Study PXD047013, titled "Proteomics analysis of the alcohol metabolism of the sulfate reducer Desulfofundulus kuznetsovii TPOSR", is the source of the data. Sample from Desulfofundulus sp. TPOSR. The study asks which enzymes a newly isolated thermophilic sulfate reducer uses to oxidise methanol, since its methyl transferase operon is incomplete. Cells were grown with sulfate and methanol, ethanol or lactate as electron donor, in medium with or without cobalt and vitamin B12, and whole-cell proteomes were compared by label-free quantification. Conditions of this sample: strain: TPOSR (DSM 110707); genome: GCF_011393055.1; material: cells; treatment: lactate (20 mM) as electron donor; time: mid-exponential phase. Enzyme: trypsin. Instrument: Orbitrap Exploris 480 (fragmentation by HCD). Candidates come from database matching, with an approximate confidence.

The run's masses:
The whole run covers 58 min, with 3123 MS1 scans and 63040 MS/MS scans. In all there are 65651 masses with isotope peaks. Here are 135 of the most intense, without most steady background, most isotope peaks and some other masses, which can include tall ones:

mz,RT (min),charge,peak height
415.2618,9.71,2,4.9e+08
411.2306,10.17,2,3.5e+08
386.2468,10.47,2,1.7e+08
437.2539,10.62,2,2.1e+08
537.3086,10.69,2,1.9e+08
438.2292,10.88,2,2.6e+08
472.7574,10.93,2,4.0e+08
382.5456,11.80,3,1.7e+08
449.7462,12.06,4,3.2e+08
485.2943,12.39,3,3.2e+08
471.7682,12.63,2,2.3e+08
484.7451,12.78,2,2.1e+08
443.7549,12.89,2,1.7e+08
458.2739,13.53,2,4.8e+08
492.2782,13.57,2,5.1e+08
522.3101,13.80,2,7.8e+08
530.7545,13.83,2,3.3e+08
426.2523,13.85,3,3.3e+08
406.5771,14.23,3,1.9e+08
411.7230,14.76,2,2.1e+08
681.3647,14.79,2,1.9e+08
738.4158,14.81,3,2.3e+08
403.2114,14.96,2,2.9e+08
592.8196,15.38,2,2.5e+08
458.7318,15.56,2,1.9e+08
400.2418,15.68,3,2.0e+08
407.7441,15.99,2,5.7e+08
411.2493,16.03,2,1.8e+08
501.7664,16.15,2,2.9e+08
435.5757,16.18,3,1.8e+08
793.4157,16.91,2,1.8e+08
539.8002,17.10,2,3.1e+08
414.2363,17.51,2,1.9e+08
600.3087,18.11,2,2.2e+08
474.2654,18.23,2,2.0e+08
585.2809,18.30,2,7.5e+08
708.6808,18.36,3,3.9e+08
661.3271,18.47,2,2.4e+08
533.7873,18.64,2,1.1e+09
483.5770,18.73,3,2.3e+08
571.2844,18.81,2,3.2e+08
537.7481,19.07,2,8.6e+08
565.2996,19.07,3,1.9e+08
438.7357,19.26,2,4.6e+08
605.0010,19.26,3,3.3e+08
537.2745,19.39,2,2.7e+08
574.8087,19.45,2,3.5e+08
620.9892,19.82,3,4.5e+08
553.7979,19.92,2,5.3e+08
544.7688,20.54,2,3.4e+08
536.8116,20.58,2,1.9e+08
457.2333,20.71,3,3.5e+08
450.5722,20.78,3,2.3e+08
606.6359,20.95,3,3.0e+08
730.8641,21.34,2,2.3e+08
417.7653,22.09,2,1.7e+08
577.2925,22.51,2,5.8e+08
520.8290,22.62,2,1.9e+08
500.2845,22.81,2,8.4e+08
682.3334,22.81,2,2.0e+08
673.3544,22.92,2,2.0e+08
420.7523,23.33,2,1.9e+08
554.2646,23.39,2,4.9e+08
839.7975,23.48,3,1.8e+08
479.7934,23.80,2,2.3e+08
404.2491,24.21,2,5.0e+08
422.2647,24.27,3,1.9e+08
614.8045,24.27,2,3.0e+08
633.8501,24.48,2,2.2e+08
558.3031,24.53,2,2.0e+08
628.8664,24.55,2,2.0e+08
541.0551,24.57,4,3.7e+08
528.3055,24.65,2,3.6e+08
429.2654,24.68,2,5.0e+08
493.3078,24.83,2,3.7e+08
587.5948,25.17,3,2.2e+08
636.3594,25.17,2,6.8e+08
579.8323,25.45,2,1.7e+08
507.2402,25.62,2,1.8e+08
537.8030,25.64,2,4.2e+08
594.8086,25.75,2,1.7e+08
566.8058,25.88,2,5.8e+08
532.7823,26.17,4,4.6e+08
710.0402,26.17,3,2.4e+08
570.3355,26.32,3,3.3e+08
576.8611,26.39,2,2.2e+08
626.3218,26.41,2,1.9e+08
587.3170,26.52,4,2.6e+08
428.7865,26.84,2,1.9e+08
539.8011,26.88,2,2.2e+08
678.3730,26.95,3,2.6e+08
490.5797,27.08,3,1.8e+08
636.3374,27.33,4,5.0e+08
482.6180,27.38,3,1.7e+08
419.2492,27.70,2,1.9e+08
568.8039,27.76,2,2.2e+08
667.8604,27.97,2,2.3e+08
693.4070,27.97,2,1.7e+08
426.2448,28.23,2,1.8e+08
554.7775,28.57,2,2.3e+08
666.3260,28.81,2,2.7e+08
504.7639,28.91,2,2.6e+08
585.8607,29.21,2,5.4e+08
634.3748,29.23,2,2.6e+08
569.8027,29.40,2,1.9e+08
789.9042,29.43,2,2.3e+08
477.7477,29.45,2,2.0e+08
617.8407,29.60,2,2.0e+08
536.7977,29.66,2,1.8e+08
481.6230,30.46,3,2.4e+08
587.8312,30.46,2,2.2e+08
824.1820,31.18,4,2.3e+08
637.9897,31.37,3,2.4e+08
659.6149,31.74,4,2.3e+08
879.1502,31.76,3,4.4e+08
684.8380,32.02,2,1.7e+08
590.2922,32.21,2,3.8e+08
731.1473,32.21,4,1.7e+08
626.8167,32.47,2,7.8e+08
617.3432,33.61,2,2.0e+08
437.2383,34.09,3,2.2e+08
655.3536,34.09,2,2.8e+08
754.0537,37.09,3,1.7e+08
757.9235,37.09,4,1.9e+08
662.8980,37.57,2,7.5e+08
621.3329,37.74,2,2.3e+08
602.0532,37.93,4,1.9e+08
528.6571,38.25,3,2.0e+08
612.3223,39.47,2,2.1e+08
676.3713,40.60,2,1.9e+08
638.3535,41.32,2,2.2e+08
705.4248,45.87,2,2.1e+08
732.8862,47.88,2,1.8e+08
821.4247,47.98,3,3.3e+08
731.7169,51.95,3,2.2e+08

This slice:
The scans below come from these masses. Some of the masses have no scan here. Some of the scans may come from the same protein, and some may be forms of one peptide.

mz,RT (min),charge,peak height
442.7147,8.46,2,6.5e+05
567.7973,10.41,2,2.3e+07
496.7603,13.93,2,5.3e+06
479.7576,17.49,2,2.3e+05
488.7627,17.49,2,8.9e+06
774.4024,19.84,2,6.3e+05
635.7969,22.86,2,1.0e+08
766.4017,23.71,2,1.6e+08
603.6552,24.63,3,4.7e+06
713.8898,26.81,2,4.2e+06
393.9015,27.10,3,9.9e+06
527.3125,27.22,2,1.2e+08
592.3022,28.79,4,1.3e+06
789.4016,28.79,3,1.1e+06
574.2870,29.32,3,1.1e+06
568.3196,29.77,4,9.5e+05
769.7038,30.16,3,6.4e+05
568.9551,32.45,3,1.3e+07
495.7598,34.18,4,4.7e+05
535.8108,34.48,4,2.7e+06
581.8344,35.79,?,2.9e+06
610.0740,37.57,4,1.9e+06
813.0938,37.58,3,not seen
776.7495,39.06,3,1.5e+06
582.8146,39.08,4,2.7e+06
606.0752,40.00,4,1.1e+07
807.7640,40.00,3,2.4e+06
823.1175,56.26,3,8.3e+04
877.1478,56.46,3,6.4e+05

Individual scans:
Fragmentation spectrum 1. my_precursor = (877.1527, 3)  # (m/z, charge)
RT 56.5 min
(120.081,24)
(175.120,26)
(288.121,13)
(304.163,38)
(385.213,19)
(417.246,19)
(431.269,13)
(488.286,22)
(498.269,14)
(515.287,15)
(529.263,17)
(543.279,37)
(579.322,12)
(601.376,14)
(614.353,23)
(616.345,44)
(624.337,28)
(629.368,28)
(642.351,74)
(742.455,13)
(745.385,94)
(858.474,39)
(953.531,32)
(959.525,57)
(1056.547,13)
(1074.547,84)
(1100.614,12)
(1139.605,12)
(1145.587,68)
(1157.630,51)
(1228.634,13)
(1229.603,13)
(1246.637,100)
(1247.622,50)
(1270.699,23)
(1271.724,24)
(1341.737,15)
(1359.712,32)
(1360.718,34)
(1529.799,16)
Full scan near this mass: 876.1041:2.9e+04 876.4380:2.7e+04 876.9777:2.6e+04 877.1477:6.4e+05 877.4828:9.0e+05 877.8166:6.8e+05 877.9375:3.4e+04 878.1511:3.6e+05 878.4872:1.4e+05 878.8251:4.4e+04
Plausible peptides:
1. VGLDTGVPTIFGIITADTLEQAIER 90%
Protein: 6,7-dimethyl-8-ribityllumazine synthase (ribH, A0A1M6KFX8, Desulfofundulus thermosubterraneus)
Ion assignments: 175.120 y1+, 304.163 y2+, 417.246 y3+, 488.286 y4+, 616.345 y5+, 745.385 y6+, 858.474 y7+, 959.525 y8+, 1074.547 y9+, 1145.587 y10+, 1246.637 y11+, 1359.712 y12+, 385.213 b4+, 543.279 b6+, 642.351 b7+, 953.531 b10+, 1100.614 b11+, 1157.630 b12+, 1270.699 b13+, 1056.547 y9-H2O+, 529.263 y9-NH3++, 1228.634 y11-H2O+, 1229.603 y11-NH3+, 624.337 b7-H2O+, 1139.605 b12-H2O+, 515.287 a6+, 614.353 a7+, 288.121 int. TAD, 431.269 int. IFGI, 629.368 int. PTIFGI, 120.081 imm. F, 1360.718 y12+ isotope

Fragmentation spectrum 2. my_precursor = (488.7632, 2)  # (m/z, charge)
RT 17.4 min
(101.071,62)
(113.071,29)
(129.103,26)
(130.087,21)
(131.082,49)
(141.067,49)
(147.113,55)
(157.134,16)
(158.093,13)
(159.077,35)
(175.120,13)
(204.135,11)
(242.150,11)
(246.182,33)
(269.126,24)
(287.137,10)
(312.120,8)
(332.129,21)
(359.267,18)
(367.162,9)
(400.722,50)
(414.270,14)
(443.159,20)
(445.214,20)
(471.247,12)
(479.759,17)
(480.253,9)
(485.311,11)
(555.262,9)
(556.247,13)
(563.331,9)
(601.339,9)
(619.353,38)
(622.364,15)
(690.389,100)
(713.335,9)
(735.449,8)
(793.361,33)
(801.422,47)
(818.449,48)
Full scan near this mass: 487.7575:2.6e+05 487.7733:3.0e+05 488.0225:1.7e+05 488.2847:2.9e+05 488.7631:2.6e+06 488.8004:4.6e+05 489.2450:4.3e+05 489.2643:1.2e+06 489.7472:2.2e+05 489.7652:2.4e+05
Plausible peptides:
1. GTQAEMLVK 99%
Protein: Adenylate kinase (adk, A0A1M6DJV5, Desulfofundulus thermosubterraneus)
Ion assignments: 147.113 y1+, 246.182 y2+, 359.267 y3+, 619.353 y5+, 690.389 y6+, 818.449 y7+, 159.077 b2+, 287.137 b3+, 129.103 y1-H2O+, 130.087 y1-NH3+, 601.339 y5-H2O+, 801.422 y7-NH3+, 400.722 y7-H2O++, 141.067 b2-H2O+, 269.126 b3-H2O+, 713.335 b7-H2O+, 131.082 a2+, 479.759 precursor-H2O++, 480.253 precursor-NH3++, 332.129 int. AEM, 445.214 int. AEML, 101.071 imm. Q
Apparently also in the isolation window: AGIIHAPIGK (2+), giving 204.135 y2+, 242.150 b3+, 414.270 y4+, 485.311 y5+, 563.331 b6+

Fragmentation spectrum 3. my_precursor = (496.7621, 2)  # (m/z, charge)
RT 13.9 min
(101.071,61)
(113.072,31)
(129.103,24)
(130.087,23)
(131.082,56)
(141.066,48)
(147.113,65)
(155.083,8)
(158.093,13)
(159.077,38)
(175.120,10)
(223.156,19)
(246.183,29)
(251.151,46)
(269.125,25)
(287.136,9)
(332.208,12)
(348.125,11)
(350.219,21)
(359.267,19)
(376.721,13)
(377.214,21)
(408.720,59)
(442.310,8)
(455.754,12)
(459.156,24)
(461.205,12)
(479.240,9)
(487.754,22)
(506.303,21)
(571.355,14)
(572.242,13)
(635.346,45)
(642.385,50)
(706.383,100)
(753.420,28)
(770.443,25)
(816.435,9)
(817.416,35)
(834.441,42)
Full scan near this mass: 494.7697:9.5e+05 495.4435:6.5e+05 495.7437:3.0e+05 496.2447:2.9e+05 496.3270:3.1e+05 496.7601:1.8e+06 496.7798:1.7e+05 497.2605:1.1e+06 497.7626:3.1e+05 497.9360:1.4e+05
Compared with scan 2, the neutral mass is about 16.00 Da heavier. The peaks in common include scan 2's b2+, b3+, y1+, y2+ and y3+. Shifted by that mass: that scan's y5+ to 635.346, y6+ to 706.383, y7+ to 834.441.
Plausible peptides:
1. GTQAEM[+15.9949]LVK 99%
Protein: Adenylate kinase (adk, A0A1M6DJV5, Desulfofundulus thermosubterraneus)
Ion assignments: 147.113 y1+, 246.183 y2+, 359.267 y3+, 506.303 y4+, 635.346 y5+, 706.383 y6+, 834.441 y7+, 159.077 b2+, 287.136 b3+, 129.103 y1-H2O+, 130.087 y1-NH3+, 642.385 y6-CH4SO+, 770.443 y7-CH4SO+, 816.435 y7-H2O+, 817.416 y7-NH3+, 408.720 y7-H2O++, 141.066 b2-H2O+, 269.125 b3-H2O+, 131.082 a2+, 487.754 precursor-H2O++, 348.125 int. AEM[+15.9949], 101.071 imm. Q

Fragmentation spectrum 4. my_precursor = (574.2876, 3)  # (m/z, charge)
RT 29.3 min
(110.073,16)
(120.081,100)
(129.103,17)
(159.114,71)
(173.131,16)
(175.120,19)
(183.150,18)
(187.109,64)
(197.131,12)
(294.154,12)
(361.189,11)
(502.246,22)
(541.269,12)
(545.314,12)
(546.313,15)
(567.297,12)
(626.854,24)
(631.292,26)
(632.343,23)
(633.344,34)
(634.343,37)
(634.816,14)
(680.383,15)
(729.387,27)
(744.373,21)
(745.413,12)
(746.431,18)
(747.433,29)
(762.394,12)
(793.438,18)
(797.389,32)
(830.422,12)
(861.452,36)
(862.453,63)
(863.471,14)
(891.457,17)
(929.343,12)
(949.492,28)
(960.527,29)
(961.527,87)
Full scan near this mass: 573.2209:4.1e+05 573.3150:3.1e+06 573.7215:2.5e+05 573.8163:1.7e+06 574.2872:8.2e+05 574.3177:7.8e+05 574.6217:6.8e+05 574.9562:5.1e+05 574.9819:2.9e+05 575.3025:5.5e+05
Plausible peptides:
1. VPLNSDGFFLEAHM[+15.9949]K 90%
Protein: 4Fe-4S dicluster domain-containing protein (SAMN02745219_00994, A0A1M6DTC6, Desulfofundulus thermosubterraneus)
Ion assignments: 294.154 y2+, 502.246 y4+, 631.292 y5+, 744.373 y6+, 891.457 y7+, 541.269 y14+++, 197.131 b2+, 830.422 b8+, 129.103 y1-H2O+, 567.297 y5-CH4SO+, 680.383 y6-CH4SO+, 110.073 imm. H, 120.081 imm. F

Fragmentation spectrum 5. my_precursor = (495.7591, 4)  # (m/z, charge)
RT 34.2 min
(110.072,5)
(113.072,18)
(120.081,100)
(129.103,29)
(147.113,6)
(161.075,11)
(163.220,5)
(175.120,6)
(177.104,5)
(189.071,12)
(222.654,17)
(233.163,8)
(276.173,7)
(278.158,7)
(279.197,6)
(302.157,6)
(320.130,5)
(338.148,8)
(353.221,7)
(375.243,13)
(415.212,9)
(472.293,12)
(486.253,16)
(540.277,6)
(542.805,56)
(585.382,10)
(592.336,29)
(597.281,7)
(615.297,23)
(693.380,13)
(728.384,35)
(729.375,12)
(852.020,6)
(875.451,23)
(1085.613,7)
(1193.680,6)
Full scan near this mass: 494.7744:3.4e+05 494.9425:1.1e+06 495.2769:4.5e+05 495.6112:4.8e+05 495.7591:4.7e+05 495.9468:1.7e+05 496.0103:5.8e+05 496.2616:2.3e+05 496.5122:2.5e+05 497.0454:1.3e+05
Plausible peptides:
1. FKVPLNSDGFFLEAHMK 99%
Protein: 4Fe-4S dicluster domain-containing protein (SAMN02745219_00994, A0A1M6DTC6, Desulfofundulus thermosubterraneus)
Ion assignments: 147.113 y1+, 278.158 y2+, 415.212 y3+, 486.253 y4+, 615.297 y5+, 728.384 y6+, 875.451 y7+, 540.277 y9++, 276.173 b2+, 375.243 b3+, 472.293 b4+, 585.382 b5+, 129.103 y1-H2O+, 597.281 y5-H2O+, 338.148 int. EAH, 110.072 imm. H, 120.081 imm. F

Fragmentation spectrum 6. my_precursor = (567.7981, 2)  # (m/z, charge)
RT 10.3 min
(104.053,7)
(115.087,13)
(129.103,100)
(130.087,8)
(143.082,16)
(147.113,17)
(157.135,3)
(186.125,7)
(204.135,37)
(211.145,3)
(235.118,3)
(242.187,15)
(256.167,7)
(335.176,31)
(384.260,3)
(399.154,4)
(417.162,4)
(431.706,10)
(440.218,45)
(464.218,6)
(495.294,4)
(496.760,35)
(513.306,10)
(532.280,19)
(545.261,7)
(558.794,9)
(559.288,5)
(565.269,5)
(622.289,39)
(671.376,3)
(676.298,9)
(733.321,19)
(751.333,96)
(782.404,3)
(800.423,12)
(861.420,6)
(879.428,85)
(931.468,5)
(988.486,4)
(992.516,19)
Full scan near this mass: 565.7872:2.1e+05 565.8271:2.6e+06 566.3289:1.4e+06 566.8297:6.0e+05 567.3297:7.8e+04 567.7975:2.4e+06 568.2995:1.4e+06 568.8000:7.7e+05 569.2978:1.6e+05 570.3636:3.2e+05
Plausible peptides:
1. AAIKEGTEMGK 99%
Protein: Adenylate kinase (adk, A0A1M6DJV5, Desulfofundulus thermosubterraneus)
Ion assignments: 147.113 y1+, 204.135 y2+, 335.176 y3+, 464.218 y4+, 565.269 y5+, 622.289 y6+, 751.333 y7+, 879.428 y8+, 440.218 y8++, 992.516 y9+, 496.760 y9++, 532.280 y10++, 143.082 b2+, 256.167 b3+, 384.260 b4+, 513.306 b5+, 671.376 b7+, 800.423 b8+, 931.468 b9+, 988.486 b10+, 129.103 y1-H2O+, 130.087 y1-NH3+, 186.125 y2-H2O+, 733.321 y7-H2O+, 861.420 y8-H2O+, 431.706 y8-NH3++, 495.294 b5-H2O+, 782.404 b8-H2O+, 115.087 a2+, 558.794 precursor-H2O++, 559.288 precursor-NH3++, 242.187 int. IK, 417.162 int. EGTE, 104.053 imm. M

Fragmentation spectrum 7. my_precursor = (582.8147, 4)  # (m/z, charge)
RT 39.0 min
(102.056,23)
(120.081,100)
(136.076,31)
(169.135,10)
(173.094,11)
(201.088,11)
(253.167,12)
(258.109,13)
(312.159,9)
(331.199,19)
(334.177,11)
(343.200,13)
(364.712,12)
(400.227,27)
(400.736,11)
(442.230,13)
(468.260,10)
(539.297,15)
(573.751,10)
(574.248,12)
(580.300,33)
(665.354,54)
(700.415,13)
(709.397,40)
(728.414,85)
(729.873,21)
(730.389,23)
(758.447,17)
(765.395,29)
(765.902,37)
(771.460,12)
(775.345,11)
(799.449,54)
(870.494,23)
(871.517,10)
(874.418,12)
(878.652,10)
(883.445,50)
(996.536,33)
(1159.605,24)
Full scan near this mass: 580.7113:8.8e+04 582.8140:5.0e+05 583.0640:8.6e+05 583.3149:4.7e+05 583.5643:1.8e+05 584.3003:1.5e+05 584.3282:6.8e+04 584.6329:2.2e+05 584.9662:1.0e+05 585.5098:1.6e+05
Plausible peptides:
1. LRPVDFAAEGLYLC[+71.0371]GLAHSPK 99%
Protein: 4Fe-4S dicluster domain-containing protein (SAMN02745219_00994, A0A1M6DTC6, Desulfofundulus thermosubterraneus)
Ion assignments: 331.199 y3+, 468.260 y4+, 539.297 y5+, 709.397 y7+, 883.445 y8+, 442.230 y8++, 996.536 y9+, 1159.605 y10+, 580.300 y10++, 665.354 y12++, 729.873 y13++, 765.395 y14++, 728.414 b6+, 364.712 b6++, 799.449 b7+, 400.227 b7++, 870.494 b8+, 253.167 b2-NH3+, 700.415 a6+, 771.460 a7+, 173.094 int. AE-CO, 201.088 int. AE, 258.109 int. AEG, 312.159 int. PVD, 334.177 int. GLY, 102.056 imm. E, 120.081 imm. F, 136.076 imm. Y, 765.902 y14++ isotope

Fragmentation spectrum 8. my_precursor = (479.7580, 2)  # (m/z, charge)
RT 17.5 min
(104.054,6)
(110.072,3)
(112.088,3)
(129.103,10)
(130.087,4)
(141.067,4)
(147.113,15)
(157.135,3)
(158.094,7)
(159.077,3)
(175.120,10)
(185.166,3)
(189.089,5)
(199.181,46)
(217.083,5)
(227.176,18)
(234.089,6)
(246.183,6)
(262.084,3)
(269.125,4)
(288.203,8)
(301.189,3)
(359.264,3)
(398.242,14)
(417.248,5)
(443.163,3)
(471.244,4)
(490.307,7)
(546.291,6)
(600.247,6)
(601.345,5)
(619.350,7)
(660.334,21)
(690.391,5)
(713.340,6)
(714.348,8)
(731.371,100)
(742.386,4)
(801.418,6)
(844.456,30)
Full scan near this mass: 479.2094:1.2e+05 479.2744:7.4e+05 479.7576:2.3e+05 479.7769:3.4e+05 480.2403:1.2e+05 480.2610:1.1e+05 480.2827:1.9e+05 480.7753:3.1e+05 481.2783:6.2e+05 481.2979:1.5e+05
Relative to scan 2, this peptide measures about 18.01 Da lighter. Shared peaks include that scan's y1+, y2+, y3+, y5+ and y6+. Shifted by that mass: scan 2's b2+ to 141.067, b3+ to 269.125.
Plausible peptides:
1. GT[-18.0106]QAEMLVK 85%
Protein: Adenylate kinase (adk, A0A1M6DJV5, Desulfofundulus thermosubterraneus)
Ion assignments: 147.113 y1+, 246.183 y2+, 359.264 y3+, 490.307 y4+, 619.350 y5+, 690.391 y6+, 141.067 b2+, 269.125 b3+, 600.247 b6+, 713.340 b7+, 129.103 y1-H2O+, 130.087 y1-NH3+, 601.345 y5-H2O+, 801.418 y7-NH3+, 471.244 precursor-NH3++, 104.054 imm. M

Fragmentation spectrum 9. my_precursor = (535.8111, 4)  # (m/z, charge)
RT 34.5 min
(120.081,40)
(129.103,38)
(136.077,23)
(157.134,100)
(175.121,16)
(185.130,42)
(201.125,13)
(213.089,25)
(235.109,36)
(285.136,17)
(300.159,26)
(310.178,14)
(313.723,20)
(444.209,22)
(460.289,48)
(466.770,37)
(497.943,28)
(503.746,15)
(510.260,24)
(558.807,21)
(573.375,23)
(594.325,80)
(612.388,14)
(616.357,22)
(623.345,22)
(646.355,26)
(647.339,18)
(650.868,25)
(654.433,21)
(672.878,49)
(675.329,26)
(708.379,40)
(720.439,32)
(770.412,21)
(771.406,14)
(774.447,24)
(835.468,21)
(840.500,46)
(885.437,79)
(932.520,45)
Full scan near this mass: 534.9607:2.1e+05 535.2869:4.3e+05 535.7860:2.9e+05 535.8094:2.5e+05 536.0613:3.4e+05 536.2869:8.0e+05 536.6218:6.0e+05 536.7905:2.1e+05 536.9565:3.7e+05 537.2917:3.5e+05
Plausible peptides:
1. LLRGTLADIADQVKEAGITR 90%
Protein: Cobalt-precorrin 4 C11-methyltransferase (SAMN02745219_00952, A0A1M6DL96, Desulfofundulus thermosubterraneus)
Ion assignments: 175.121 y1+, 646.355 y6+, 774.447 y7+, 558.807 y10++, 594.325 y11++, 650.868 y12++, 708.379 y13++, 654.433 b6+, 840.500 b8+, 300.159 int. LAD

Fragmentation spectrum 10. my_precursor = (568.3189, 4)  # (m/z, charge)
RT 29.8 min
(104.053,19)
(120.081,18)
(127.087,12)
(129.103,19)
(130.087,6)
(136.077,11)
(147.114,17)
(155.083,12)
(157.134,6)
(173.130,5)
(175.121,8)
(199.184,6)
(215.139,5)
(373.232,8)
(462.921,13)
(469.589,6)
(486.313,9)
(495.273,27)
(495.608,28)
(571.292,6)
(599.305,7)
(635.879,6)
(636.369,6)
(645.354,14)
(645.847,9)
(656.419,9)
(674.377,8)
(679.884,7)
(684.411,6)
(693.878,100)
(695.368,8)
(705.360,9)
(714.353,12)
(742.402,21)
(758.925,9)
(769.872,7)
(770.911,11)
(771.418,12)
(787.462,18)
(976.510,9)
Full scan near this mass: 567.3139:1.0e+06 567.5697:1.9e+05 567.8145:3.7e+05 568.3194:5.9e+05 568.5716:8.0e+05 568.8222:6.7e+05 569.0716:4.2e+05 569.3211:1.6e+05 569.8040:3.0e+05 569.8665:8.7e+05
Plausible peptides:
1. MKLLIMGPPGAGKGTQAEMLVK 90%
Protein: Adenylate kinase (adk, A0A1M6DJV5, Desulfofundulus thermosubterraneus)
Ion assignments: 147.114 y1+, 976.510 y9+, 645.354 y13++, 693.878 y14++, 462.921 y14+++, 742.402 y15++, 495.273 y15+++, 770.911 y16++, 373.232 b3+, 486.313 b4+, 787.462 b7+, 129.103 y1-H2O+, 130.087 y1-NH3+, 127.087 int. GP-CO, 155.083 int. GP, 104.053 imm. M, 495.608 y15+++ isotope, 771.418 y16++ isotope

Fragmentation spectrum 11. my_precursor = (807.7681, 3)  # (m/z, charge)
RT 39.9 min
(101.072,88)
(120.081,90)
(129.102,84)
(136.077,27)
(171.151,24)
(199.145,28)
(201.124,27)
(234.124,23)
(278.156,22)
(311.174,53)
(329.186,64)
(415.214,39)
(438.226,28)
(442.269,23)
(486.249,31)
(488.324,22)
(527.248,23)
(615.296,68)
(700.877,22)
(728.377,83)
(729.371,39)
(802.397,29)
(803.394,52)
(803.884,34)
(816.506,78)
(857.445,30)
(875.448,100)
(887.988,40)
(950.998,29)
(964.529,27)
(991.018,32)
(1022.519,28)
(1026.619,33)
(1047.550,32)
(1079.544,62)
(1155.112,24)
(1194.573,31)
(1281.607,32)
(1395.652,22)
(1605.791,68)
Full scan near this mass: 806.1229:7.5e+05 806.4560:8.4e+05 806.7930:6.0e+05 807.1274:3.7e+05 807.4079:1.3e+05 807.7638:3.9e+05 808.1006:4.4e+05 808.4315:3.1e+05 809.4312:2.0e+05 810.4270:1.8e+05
Against scan 5, the neutral mass is about 441.28 Da heavier. The peaks in common include that scan's y2+, y3+, y4+, y5+, y6+ and y7+. Shifted by that mass: that scan's b3+ to 816.506 (b7+ here).
Plausible peptides:
1. LSQLFKVPLNSDGFFLEAHMK 90%
Protein: 4Fe-4S dicluster domain-containing protein (SAMN02745219_00994, A0A1M6DTC6, Desulfofundulus thermosubterraneus)
Ion assignments: 278.156 y2+, 415.214 y3+, 486.249 y4+, 615.296 y5+, 728.377 y6+, 875.448 y7+, 438.226 y7++, 1022.519 y8+, 1079.544 y9+, 1194.573 y10+, 1281.607 y11+, 1395.652 y12+, 1605.791 y14+, 803.394 y14++, 201.124 b2+, 329.186 b3+, 442.269 b4+, 816.506 b7+, 129.102 y1-H2O+, 857.445 y7-H2O+, 311.174 b3-H2O+, 488.324 int. LFKV, 527.248 int. PLNSD, 101.072 imm. Q, 120.081 imm. F

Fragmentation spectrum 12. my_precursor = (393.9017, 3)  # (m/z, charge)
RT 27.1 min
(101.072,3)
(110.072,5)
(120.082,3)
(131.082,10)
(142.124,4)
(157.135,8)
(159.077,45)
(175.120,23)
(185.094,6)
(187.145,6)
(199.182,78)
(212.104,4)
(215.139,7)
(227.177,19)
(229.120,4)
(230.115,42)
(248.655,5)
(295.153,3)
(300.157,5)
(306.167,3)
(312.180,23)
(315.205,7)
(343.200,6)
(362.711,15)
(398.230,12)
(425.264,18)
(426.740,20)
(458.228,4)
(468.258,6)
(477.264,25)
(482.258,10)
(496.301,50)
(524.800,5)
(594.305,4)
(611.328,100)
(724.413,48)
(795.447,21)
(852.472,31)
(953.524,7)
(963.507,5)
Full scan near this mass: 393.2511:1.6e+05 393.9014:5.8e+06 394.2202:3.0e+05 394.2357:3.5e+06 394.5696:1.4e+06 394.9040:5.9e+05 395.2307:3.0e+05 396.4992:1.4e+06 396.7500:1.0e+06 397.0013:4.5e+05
Plausible peptides:
1. LLTGALDALHR 99%
Protein: 6,7-dimethyl-8-ribityllumazine synthase (ribH, A0A1M6KFX8, Desulfofundulus thermosubterraneus)
Ion assignments: 175.120 y1+, 312.180 y2+, 425.264 y3+, 496.301 y4+, 248.655 y4++, 611.328 y5+, 306.167 y5++, 724.413 y6+, 362.711 y6++, 795.447 y7+, 398.230 y7++, 852.472 y8+, 426.740 y8++, 953.524 y9+, 477.264 y9++, 227.177 b2+, 295.153 y2-NH3+, 594.305 y5-NH3+, 468.258 y9-H2O++, 524.800 y10-H2O++, 199.182 a2+, 131.082 int. TG-CO, 159.077 int. TG, 187.145 int. LT-CO, 212.104 int. TGA-H2O, 215.139 int. LT, 229.120 int. LD, 230.115 int. TGA, 300.157 int. ALD, 343.200 int. LTGA, 110.072 imm. H

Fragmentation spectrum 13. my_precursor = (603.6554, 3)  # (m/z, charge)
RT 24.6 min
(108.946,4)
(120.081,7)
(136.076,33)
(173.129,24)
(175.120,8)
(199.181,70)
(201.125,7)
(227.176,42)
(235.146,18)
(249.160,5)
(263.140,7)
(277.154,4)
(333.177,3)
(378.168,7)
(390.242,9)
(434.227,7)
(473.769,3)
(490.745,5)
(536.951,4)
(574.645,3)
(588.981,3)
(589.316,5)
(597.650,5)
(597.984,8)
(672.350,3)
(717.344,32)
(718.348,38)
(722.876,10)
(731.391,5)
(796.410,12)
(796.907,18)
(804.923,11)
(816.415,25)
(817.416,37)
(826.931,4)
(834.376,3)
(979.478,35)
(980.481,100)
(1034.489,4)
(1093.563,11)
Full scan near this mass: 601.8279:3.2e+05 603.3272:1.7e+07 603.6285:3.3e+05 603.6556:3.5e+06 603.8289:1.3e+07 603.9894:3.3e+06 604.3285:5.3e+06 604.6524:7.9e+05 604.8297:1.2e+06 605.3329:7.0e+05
Plausible peptides:
1. SLFTERENGVMTLRR 90%
Protein: Orotate phosphoribosyltransferase (pyrE, A0A1M6BSU9, Desulfofundulus thermosubterraneus)
Ion assignments: 175.120 y1+, 473.769 y8++, 731.391 y12++, 804.923 y13++, 536.951 y13+++, 574.645 y14+++, 201.125 b2+, 1034.489 b9+, 672.350 y11-NH3++, 722.876 y12-NH3++, 796.410 y13-NH3++, 173.129 a2+, 597.650 precursor-H2O+++, 597.984 precursor-NH3+++, 378.168 int. FTE, 120.081 imm. F, 796.907 y13-NH3++ isotope
Apparently also in the isolation window: LLYVDPATGEK (2+), giving 227.176 b2+, 333.177 y3+, 390.242 b3+, 434.227 y4+, 717.344 y7+, 816.415 y8+, 979.478 y9+

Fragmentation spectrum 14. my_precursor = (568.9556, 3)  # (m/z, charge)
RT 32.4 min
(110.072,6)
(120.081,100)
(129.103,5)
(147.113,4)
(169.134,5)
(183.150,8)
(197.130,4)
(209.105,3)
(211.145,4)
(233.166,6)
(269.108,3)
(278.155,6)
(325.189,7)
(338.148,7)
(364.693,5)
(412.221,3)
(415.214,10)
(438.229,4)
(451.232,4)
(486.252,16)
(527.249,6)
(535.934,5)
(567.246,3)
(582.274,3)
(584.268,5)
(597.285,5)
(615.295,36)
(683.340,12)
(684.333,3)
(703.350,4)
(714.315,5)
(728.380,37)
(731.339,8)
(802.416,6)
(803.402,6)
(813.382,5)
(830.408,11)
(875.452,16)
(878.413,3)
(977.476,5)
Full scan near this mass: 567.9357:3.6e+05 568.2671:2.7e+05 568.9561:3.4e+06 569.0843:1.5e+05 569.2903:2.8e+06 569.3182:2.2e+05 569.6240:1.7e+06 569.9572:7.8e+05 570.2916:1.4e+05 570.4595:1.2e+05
Relative to scan 4, the neutral mass is about 16.00 Da lighter. Shared peaks include scan 4's b2+ and b8+. Moved by the same mass: scan 4's y2+ to 278.155, y4+ to 486.252, y5+ to 615.295, y6+ to 728.380, y7+ to 875.452.
Plausible peptides:
1. VPLNSDGFFLEAHMK 99%
Protein: 4Fe-4S dicluster domain-containing protein (SAMN02745219_00994, A0A1M6DTC6, Desulfofundulus thermosubterraneus)
Ion assignments: 147.113 y1+, 278.155 y2+, 415.214 y3+, 486.252 y4+, 615.295 y5+, 728.380 y6+, 364.693 y6++, 875.452 y7+, 438.229 y7++, 803.402 y14++, 535.934 y14+++, 197.130 b2+, 683.340 b7+, 830.408 b8+, 977.476 b9+, 129.103 y1-H2O+, 597.285 y5-H2O+, 813.382 b8-NH3+, 169.134 a2+, 802.416 a8+, 183.150 int. PL-CO, 209.105 int. AH, 211.145 int. PL, 269.108 int. HM, 325.189 int. PLN, 338.148 int. EAH, 412.221 int. PLNS, 451.232 int. LEAH, 527.249 int. PLNSD, 584.268 int. PLNSDG, 110.072 imm. H, 120.081 imm. F

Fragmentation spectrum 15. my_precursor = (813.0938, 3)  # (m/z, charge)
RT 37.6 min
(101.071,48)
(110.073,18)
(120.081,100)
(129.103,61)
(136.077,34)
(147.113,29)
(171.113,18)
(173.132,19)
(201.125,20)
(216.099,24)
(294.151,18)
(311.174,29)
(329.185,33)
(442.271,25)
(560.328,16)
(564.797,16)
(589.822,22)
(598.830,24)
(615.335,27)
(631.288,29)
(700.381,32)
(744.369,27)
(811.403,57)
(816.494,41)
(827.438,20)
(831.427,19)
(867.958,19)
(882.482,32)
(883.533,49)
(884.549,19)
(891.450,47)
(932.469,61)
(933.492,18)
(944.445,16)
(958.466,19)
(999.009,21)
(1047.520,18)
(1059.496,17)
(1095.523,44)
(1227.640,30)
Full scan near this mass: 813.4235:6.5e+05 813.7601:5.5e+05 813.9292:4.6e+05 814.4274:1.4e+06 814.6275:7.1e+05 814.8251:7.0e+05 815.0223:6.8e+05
Relative to scan 11, this peptide measures about 15.98 Da heavier. The peaks in common include that scan's b2+, b3+, b4+ and b7+. Moved by the same mass: scan 11's y5+ to 631.288, y6+ to 744.369, y9+ to 1095.523.
Plausible peptides:
1. LSQLFKVPLNSDGFFLEAHM[+15.9949]K 99%
Protein: 4Fe-4S dicluster domain-containing protein (SAMN02745219_00994, A0A1M6DTC6, Desulfofundulus thermosubterraneus)
Ion assignments: 147.113 y1+, 294.151 y2+, 631.288 y5+, 744.369 y6+, 891.450 y7+, 1095.523 y9+, 811.403 y14++, 201.125 b2+, 329.185 b3+, 442.271 b4+, 816.494 b7+, 700.381 b13++, 129.103 y1-H2O+, 311.174 b3-H2O+, 173.132 a2+, 216.099 int. SQ, 101.071 imm. Q, 110.073 imm. H, 120.081 imm. F

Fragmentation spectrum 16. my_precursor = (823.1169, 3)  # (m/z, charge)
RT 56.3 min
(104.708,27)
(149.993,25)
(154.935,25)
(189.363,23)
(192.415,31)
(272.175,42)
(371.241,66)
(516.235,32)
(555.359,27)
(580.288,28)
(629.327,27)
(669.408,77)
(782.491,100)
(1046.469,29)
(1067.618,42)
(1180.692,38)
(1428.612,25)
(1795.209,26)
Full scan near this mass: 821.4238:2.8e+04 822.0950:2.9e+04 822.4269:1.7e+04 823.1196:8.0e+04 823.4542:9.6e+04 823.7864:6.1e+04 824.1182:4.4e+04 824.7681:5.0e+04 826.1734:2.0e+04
Plausible peptides:
1. ALDDTLQTMGIQLDAVINIAVPR 90%
Protein: Adenylate kinase (adk, A0A1M6DJV5, Desulfofundulus thermosubterraneus)
Ion assignments: 272.175 y2+, 371.241 y3+, 555.359 y5+, 669.408 y6+, 782.491 y7+, 1067.618 y10+, 1180.692 y11+, 516.235 b5+, 1046.469 b10+

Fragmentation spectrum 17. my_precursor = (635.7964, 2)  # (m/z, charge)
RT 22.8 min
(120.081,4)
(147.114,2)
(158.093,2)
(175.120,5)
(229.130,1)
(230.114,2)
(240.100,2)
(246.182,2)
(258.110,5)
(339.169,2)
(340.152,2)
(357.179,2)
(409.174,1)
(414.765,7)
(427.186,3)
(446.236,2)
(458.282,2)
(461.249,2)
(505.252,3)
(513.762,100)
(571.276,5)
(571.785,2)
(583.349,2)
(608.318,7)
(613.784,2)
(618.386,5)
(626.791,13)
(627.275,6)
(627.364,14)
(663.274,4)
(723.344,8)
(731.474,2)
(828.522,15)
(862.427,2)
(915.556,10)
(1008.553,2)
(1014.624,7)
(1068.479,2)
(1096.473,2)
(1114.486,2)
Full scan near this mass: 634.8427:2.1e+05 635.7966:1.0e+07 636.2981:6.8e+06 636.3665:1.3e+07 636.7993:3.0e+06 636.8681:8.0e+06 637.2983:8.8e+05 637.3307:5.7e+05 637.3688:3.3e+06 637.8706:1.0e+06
Plausible peptides:
1. EDFRDFTNAR 99%
Protein: Acetyl-CoA synthase (SAMN02745219_00984, A0A1M6DNG1, Desulfofundulus thermosubterraneus)
Ion assignments: 175.120 y1+, 461.249 y4+, 608.318 y5+, 723.344 y6+, 513.762 y8++, 571.276 y9++, 663.274 b5+, 1096.473 b9+, 158.093 y1-NH3+, 229.130 y2-NH3+, 862.427 y7-NH3+, 505.252 y8-NH3++, 1068.479 a9+, 626.791 precursor-H2O++, 120.081 imm. F
Apparently also in the isolation window: QEVSPLTTAVVK (2+), giving 147.114 y1+, 246.182 y2+, 258.110 b2+, 357.179 b3+, 618.386 y6+, 731.474 y7+, 828.522 y8+, 915.556 y9+, 1014.624 y10+

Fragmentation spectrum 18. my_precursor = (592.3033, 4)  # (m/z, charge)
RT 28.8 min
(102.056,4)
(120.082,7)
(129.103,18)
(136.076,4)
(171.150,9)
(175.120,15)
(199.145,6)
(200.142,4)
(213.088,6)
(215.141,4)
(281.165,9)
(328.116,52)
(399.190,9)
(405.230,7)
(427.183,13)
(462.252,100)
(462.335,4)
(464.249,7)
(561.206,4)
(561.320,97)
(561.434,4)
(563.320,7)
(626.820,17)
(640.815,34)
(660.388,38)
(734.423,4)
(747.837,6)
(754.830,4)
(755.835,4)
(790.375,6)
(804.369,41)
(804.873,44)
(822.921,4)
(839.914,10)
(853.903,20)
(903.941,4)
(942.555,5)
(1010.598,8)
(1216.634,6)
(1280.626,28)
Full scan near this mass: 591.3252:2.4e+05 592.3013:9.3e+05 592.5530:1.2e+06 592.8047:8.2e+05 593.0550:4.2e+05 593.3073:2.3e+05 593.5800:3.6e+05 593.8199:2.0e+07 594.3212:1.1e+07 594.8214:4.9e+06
Plausible peptides:
1. AKEYM[+15.9949]DKGELVPDDVVVGMVR 90%
Protein: Adenylate kinase (adk, A0A1M6DJV5, Desulfofundulus thermosubterraneus)
Ion assignments: 175.120 y1+, 405.230 y3+, 462.252 y4+, 561.320 y5+, 281.165 y5++, 660.388 y6+, 200.142 b2+, 1280.626 b11+, 640.815 b11++, 804.369 b14++, 853.903 b15++, 1216.634 b11-CH4SO+, 171.150 int. VV-CO, 199.145 int. VV, 213.088 int. PD, 328.116 int. PDD, 427.183 int. VPDD, 102.056 imm. E, 136.076 imm. Y, 804.873 b14++ isotope

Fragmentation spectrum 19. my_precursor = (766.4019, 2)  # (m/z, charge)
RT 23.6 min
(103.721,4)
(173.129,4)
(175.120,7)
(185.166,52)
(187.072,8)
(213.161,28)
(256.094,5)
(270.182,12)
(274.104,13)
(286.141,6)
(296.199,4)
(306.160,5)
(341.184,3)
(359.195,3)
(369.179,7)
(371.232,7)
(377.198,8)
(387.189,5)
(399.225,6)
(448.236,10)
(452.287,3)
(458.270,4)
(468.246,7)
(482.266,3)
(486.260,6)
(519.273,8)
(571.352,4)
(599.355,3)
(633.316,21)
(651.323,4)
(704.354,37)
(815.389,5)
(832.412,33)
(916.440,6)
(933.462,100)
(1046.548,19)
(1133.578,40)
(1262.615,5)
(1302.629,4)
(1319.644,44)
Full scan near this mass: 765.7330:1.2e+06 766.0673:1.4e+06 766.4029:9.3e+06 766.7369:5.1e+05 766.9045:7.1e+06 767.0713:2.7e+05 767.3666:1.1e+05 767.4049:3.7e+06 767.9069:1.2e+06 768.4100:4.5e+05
Plausible peptides:
1. LVGESITQANAAAMR 99%
Protein: 4Fe-4S dicluster domain-containing protein (SAMN02745219_00994, A0A1M6DTC6, Desulfofundulus thermosubterraneus)
Ion assignments: 175.120 y1+, 306.160 y2+, 377.198 y3+, 448.236 y4+, 519.273 y5+, 633.316 y6+, 704.354 y7+, 832.412 y8+, 933.462 y9+, 1046.548 y10+, 1133.578 y11+, 1262.615 y12+, 1319.644 y13+, 213.161 b2+, 270.182 b3+, 399.225 b4+, 486.260 b5+, 815.389 y8-NH3+, 916.440 y9-NH3+, 651.323 y13-H2O++, 468.246 b5-H2O+, 185.166 a2+, 371.232 a4+, 187.072 int. GE, 256.094 int. GES-H2O, 274.104 int. GES, 286.141 int. VGE, 387.189 int. GESI

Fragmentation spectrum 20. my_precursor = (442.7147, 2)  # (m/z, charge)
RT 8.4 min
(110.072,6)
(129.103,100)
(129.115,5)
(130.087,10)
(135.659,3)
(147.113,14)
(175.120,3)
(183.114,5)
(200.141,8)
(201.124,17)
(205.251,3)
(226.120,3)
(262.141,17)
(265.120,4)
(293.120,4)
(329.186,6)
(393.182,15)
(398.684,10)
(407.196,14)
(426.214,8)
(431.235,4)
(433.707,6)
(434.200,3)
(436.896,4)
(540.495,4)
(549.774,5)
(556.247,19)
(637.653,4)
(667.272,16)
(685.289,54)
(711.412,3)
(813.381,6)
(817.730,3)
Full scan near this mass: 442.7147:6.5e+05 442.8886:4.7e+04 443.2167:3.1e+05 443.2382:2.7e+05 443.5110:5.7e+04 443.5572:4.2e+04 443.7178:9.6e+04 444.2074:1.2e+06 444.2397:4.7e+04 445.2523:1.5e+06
Plausible peptides:
1. AKEYMDK 99%
Protein: Adenylate kinase (adk, A0A1M6DJV5, Desulfofundulus thermosubterraneus)
Ion assignments: 147.113 y1+, 262.141 y2+, 393.182 y3+, 556.247 y4+, 685.289 y5+, 813.381 y6+, 407.196 y6++, 200.141 b2+, 329.186 b3+, 129.103 y1-H2O+, 130.087 y1-NH3+, 667.272 y5-H2O+, 398.684 y6-NH3++, 183.114 b2-NH3+, 433.707 precursor-H2O++, 434.200 precursor-NH3++

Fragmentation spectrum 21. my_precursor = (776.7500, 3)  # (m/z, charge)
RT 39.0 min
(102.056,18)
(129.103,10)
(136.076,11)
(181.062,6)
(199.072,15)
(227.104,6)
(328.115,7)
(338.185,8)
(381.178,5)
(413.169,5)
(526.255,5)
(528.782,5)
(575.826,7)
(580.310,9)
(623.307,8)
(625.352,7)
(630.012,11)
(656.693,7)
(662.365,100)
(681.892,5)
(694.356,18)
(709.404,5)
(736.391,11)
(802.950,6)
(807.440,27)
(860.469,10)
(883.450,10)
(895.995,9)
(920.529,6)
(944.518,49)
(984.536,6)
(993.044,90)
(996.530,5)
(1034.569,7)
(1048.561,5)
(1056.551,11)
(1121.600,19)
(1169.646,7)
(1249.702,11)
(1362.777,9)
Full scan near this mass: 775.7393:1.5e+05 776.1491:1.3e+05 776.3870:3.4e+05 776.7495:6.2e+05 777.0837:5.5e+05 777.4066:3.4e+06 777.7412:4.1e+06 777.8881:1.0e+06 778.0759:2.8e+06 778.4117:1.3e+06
Same neutral mass as scan 7, in a different charge state and at about the same time. Shared peaks include that scan's y7+, y8+, y9+ and y10++.
Plausible peptides:
1. LRPVDFAAEGLYLC[+71.0371]GLAHSPK 90%
Protein: 4Fe-4S dicluster domain-containing protein (SAMN02745219_00994, A0A1M6DTC6, Desulfofundulus thermosubterraneus)
Ion assignments: 709.404 y7+, 883.450 y8+, 996.530 y9+, 580.310 y10++, 1056.551 b10+, 528.782 b10++, 1169.646 b11+, 129.103 y1-H2O+, 102.056 imm. E, 136.076 imm. Y
Apparently also in the isolation window: ESEPPADEIIKSNILNLEYR (3+), giving 338.185 y2+, 694.356 y5+, 807.440 y6+, 920.529 y7+, 1034.569 y8+, 1121.600 y9+, 1249.702 y10+, 1362.777 y11+

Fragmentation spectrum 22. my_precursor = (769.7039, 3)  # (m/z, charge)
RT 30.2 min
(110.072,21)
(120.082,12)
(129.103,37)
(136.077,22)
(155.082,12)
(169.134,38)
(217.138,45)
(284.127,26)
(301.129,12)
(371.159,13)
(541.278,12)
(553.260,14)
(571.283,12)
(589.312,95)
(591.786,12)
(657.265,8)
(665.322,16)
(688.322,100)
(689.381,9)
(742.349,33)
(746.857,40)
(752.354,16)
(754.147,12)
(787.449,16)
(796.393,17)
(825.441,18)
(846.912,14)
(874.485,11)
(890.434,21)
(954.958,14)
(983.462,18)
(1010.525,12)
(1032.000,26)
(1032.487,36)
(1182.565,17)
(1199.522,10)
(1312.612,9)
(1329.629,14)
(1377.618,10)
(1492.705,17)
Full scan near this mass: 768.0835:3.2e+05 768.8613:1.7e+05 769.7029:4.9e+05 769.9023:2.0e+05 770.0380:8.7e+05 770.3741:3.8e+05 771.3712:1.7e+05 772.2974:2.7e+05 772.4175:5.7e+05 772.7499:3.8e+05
Plausible peptides:
1. LMPGESTVYFGDNAHVPYGPR 99%
Protein: Glutamate racemase (murI, A0A1M6J020, Desulfofundulus thermosubterraneus)
Ion assignments: 589.312 y5+, 825.441 y7+, 1010.525 y9+, 591.786 y11++, 1329.629 y12+, 665.322 y12++, 1492.705 y13+, 746.857 y13++, 796.393 y14++, 846.912 y15++, 890.434 y16++, 954.958 y17++, 983.462 y18++, 1032.000 y19++, 1182.565 b11+, 1312.612 y12-NH3+, 217.138 a2+, 155.082 int. PG, 284.127 int. PGE, 371.159 int. PGES, 110.072 imm. H, 120.082 imm. F, 136.077 imm. Y

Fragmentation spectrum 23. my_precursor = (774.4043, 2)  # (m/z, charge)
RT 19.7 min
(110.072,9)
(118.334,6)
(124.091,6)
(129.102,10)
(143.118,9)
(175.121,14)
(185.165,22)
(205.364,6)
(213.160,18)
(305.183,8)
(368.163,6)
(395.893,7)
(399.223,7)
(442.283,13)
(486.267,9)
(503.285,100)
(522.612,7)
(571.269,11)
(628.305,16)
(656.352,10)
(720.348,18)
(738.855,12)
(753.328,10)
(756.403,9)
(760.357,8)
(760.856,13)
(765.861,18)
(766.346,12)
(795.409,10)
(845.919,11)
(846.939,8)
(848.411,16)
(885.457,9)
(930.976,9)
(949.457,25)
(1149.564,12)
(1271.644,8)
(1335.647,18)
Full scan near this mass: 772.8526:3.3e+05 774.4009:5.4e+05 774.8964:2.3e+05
Against scan 19, this peptide measures about 16.00 Da heavier. Shared peaks include scan 19's b2+, b4+ and y1+. Shifted by that mass: that scan's y7+ to 720.348, y8+ to 848.411, y9+ to 949.457, y11+ to 1149.564, y13+ to 1335.647.
Plausible peptides:
1. LVGESITQANAAAM[+15.9949]R 90%
Protein: 4Fe-4S dicluster domain-containing protein (SAMN02745219_00994, A0A1M6DTC6, Desulfofundulus thermosubterraneus)
Ion assignments: 175.121 y1+, 720.348 y7+, 848.411 y8+, 949.457 y9+, 1149.564 y11+, 1335.647 y13+, 213.160 b2+, 399.223 b4+, 656.352 y7-CH4SO+, 885.457 y9-CH4SO+, 1271.644 y13-CH4SO+, 185.165 a2+

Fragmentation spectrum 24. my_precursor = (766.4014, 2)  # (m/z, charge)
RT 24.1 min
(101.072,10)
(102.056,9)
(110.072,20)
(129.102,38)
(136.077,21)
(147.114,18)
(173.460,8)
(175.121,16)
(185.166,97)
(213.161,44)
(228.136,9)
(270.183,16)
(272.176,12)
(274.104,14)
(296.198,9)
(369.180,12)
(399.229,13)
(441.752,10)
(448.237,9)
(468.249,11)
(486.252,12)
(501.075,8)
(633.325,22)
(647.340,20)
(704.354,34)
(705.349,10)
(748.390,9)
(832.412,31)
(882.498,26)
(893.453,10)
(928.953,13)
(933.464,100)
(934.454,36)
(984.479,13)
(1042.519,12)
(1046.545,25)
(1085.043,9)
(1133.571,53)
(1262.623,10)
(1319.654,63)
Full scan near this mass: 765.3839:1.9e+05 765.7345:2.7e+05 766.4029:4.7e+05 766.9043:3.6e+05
Same precursor as scan 19 and at about the same time. The peaks in common include scan 19's y6+, y7+, y8+, y9+, y10+, y11+, y12+ and y13+.
Plausible peptides:
1. LVGESITQANAAAMR 99%
Protein: 4Fe-4S dicluster domain-containing protein (SAMN02745219_00994, A0A1M6DTC6, Desulfofundulus thermosubterraneus)
Ion assignments: 175.121 y1+, 448.237 y4+, 633.325 y6+, 704.354 y7+, 832.412 y8+, 933.464 y9+, 1046.545 y10+, 1133.571 y11+, 1262.623 y12+, 1319.654 y13+, 213.161 b2+, 270.183 b3+, 399.229 b4+, 486.252 b5+, 468.249 b5-H2O+, 185.166 a2+, 274.104 int. GES, 101.072 imm. Q, 102.056 imm. E

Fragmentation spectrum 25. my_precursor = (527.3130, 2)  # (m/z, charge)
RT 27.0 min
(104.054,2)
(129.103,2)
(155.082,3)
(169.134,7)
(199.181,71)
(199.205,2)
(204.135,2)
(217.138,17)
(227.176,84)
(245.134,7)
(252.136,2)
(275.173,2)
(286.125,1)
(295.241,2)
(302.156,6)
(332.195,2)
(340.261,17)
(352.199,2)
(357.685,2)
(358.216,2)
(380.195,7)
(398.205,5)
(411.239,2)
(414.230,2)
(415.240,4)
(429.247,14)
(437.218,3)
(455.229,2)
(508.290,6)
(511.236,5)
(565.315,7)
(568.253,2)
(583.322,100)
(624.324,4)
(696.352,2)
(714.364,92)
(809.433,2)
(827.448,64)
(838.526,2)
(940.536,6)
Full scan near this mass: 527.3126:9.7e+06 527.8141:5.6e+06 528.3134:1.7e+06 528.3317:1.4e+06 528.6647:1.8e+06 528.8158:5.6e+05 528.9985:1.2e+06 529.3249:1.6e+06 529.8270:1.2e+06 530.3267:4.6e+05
Plausible peptides:
1. LLIMGPPGAGK 99%
Protein: Adenylate kinase (adk, A0A1M6DJV5, Desulfofundulus thermosubterraneus)
Ion assignments: 204.135 y2+, 275.173 y3+, 332.195 y4+, 429.247 y5+, 583.322 y7+, 714.364 y8+, 357.685 y8++, 827.448 y9+, 414.230 y9++, 940.536 y10+, 227.176 b2+, 340.261 b3+, 129.103 y1-H2O+, 199.181 a2+, 155.082 int. GP, 217.138 int. IM-CO, 245.134 int. IM, 252.136 int. GPP, 286.125 int. MGP, 302.156 int. IMG, 358.216 int. LIM, 380.195 int. PPGAG, 415.240 int. LIMG, 104.054 imm. M

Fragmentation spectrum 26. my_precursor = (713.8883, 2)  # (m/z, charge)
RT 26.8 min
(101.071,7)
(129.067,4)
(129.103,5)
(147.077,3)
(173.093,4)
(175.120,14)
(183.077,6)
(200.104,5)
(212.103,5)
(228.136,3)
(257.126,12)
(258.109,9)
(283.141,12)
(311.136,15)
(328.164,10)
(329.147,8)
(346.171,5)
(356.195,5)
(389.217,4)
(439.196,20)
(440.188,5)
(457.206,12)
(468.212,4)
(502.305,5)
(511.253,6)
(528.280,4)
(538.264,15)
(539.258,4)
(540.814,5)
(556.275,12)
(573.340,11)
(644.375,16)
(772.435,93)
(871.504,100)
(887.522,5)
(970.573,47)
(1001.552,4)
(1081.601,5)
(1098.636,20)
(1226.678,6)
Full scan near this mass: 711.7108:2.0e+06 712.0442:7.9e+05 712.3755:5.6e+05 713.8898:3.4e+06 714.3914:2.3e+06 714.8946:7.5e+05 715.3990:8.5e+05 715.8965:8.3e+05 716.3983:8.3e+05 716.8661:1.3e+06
Plausible peptides:
1. EAGAQVVGAAALVDR 99%
Protein: Orotate phosphoribosyltransferase (pyrE, A0A1M6BSU9, Desulfofundulus thermosubterraneus)
Ion assignments: 175.120 y1+, 389.217 y3+, 502.305 y4+, 573.340 y5+, 644.375 y6+, 772.435 y8+, 871.504 y9+, 970.573 y10+, 1098.636 y11+, 258.109 b3+, 329.147 b4+, 457.206 b5+, 556.275 b6+, 1081.601 y11-NH3+, 540.814 y11-H2O++, 183.077 b2-H2O+, 311.136 b4-H2O+, 439.196 b5-H2O+, 538.264 b6-H2O+, 173.093 a2+, 528.280 a6+, 129.067 int. AG, 200.104 int. AQ, 228.136 int. QV, 257.126 int. GAQ, 328.164 int. AGAQ, 356.195 int. GAQV, 101.071 imm. Q

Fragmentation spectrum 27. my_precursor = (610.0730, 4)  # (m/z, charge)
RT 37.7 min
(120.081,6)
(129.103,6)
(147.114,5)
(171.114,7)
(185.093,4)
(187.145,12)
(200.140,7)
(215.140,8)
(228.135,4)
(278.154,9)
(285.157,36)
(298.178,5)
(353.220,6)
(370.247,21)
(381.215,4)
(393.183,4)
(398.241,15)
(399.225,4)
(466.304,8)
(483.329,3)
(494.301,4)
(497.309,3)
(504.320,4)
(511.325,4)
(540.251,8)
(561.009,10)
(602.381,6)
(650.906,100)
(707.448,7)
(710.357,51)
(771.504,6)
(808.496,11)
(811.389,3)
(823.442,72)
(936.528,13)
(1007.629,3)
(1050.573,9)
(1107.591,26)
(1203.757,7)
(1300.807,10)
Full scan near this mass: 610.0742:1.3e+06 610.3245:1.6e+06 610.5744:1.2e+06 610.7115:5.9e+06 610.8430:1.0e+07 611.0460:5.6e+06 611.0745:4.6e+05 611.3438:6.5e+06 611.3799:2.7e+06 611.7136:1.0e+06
Plausible peptides:
1. LSQLFKVPLNSDGFFLEAHM[+15.9949]K 60%
Protein: 4Fe-4S dicluster domain-containing protein (SAMN02745219_00994, A0A1M6DTC6, Desulfofundulus thermosubterraneus), if the peptide is right
Ion assignments: 147.114 y1+, 811.389 y14++, 129.103 y1-H2O+, 120.081 imm. F

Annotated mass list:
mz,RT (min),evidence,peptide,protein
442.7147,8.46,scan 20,AKEYMDK,adk
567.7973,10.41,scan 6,AAIKEGTEMGK,adk
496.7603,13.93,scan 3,GTQAEM[+15.9949]LVK,adk
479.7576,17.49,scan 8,GT[-18.0106]QAEMLVK,adk
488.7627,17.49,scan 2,GTQAEMLVK,adk
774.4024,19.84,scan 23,LVGESITQANAAAM[+15.9949]R,4Fe-4S dicluster domain-containing protein (A0A1M6DTC6)
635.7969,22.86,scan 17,EDFRDFTNAR,Acetyl-CoA synthase (A0A1M6DNG1)
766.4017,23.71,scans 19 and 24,LVGESITQANAAAMR,4Fe-4S dicluster domain-containing protein (A0A1M6DTC6)
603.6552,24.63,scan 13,SLFTERENGVMTLRR,pyrE
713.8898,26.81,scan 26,EAGAQVVGAAALVDR,pyrE
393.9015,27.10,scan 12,LLTGALDALHR,ribH
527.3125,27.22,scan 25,LLIMGPPGAGK,adk
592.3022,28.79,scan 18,AKEYM[+15.9949]DKGELVPDDVVVGMVR,adk
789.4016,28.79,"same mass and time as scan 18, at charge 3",AKEYM[+15.9949]DKGELVPDDVVVGMVR,adk
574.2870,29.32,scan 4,VPLNSDGFFLEAHM[+15.9949]K,4Fe-4S dicluster domain-containing protein (A0A1M6DTC6)
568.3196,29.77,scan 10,MKLLIMGPPGAGKGTQAEMLVK,adk
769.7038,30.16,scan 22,LMPGESTVYFGDNAHVPYGPR,murI
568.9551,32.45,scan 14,VPLNSDGFFLEAHMK,4Fe-4S dicluster domain-containing protein (A0A1M6DTC6)
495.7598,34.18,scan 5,FKVPLNSDGFFLEAHMK,4Fe-4S dicluster domain-containing protein (A0A1M6DTC6)
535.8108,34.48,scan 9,LLRGTLADIADQVKEAGITR,Cobalt-precorrin 4 C11-methyltransferase (A0A1M6DL96)
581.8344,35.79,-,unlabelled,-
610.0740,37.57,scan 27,LSQLFKVPLNSDGFFLEAHM[+15.9949]K (uncertain),"4Fe-4S dicluster domain-containing protein (A0A1M6DTC6), if the peptide is right"
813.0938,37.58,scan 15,LSQLFKVPLNSDGFFLEAHM[+15.9949]K,4Fe-4S dicluster domain-containing protein (A0A1M6DTC6)
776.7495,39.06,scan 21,LRPVDFAAEGLYLC[+71.0371]GLAHSPK,4Fe-4S dicluster domain-containing protein (A0A1M6DTC6)
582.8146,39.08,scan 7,LRPVDFAAEGLYLC[+71.0371]GLAHSPK,4Fe-4S dicluster domain-containing protein (A0A1M6DTC6)
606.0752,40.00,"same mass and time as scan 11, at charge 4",LSQLFKVPLNSDGFFLEAHMK,4Fe-4S dicluster domain-containing protein (A0A1M6DTC6)
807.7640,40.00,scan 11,LSQLFKVPLNSDGFFLEAHMK,4Fe-4S dicluster domain-containing protein (A0A1M6DTC6)
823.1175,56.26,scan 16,ALDDTLQTMGIQLDAVINIAVPR,adk
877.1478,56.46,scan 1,VGLDTGVPTIFGIITADTLEQAIER,ribH

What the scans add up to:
- Scans 1 and 12: 2 peptides of 6,7-dimethyl-8-ribityllumazine synthase (ribH, A0A1M6KFX8, Desulfofundulus thermosubterraneus). These scans cover residues 31-41 and 104-128 of its 155 residues.
- Scans 2, 3, 6, 8, 10, 16, 18, 20 and 25: 7 peptides of Adenylate kinase (adk, A0A1M6DJV5, Desulfofundulus thermosubterraneus). These scans cover residues 1-22, 37-47, 49-69 and 95-117 of its 213 residues.
- Scans 4, 5, 7, 11, 14, 15, 19, 21, 23 and 24: 5 peptides of 4Fe-4S dicluster domain-containing protein (SAMN02745219_00994, A0A1M6DTC6, Desulfofundulus thermosubterraneus). These scans cover residues 31-87 of its 178 residues. Scan 27 may belong here too.
- Scans 13 and 26: 2 peptides of Orotate phosphoribosyltransferase (pyrE, A0A1M6BSU9, Desulfofundulus thermosubterraneus). These scans cover residues 90-104 and 136-150 of its 203 residues.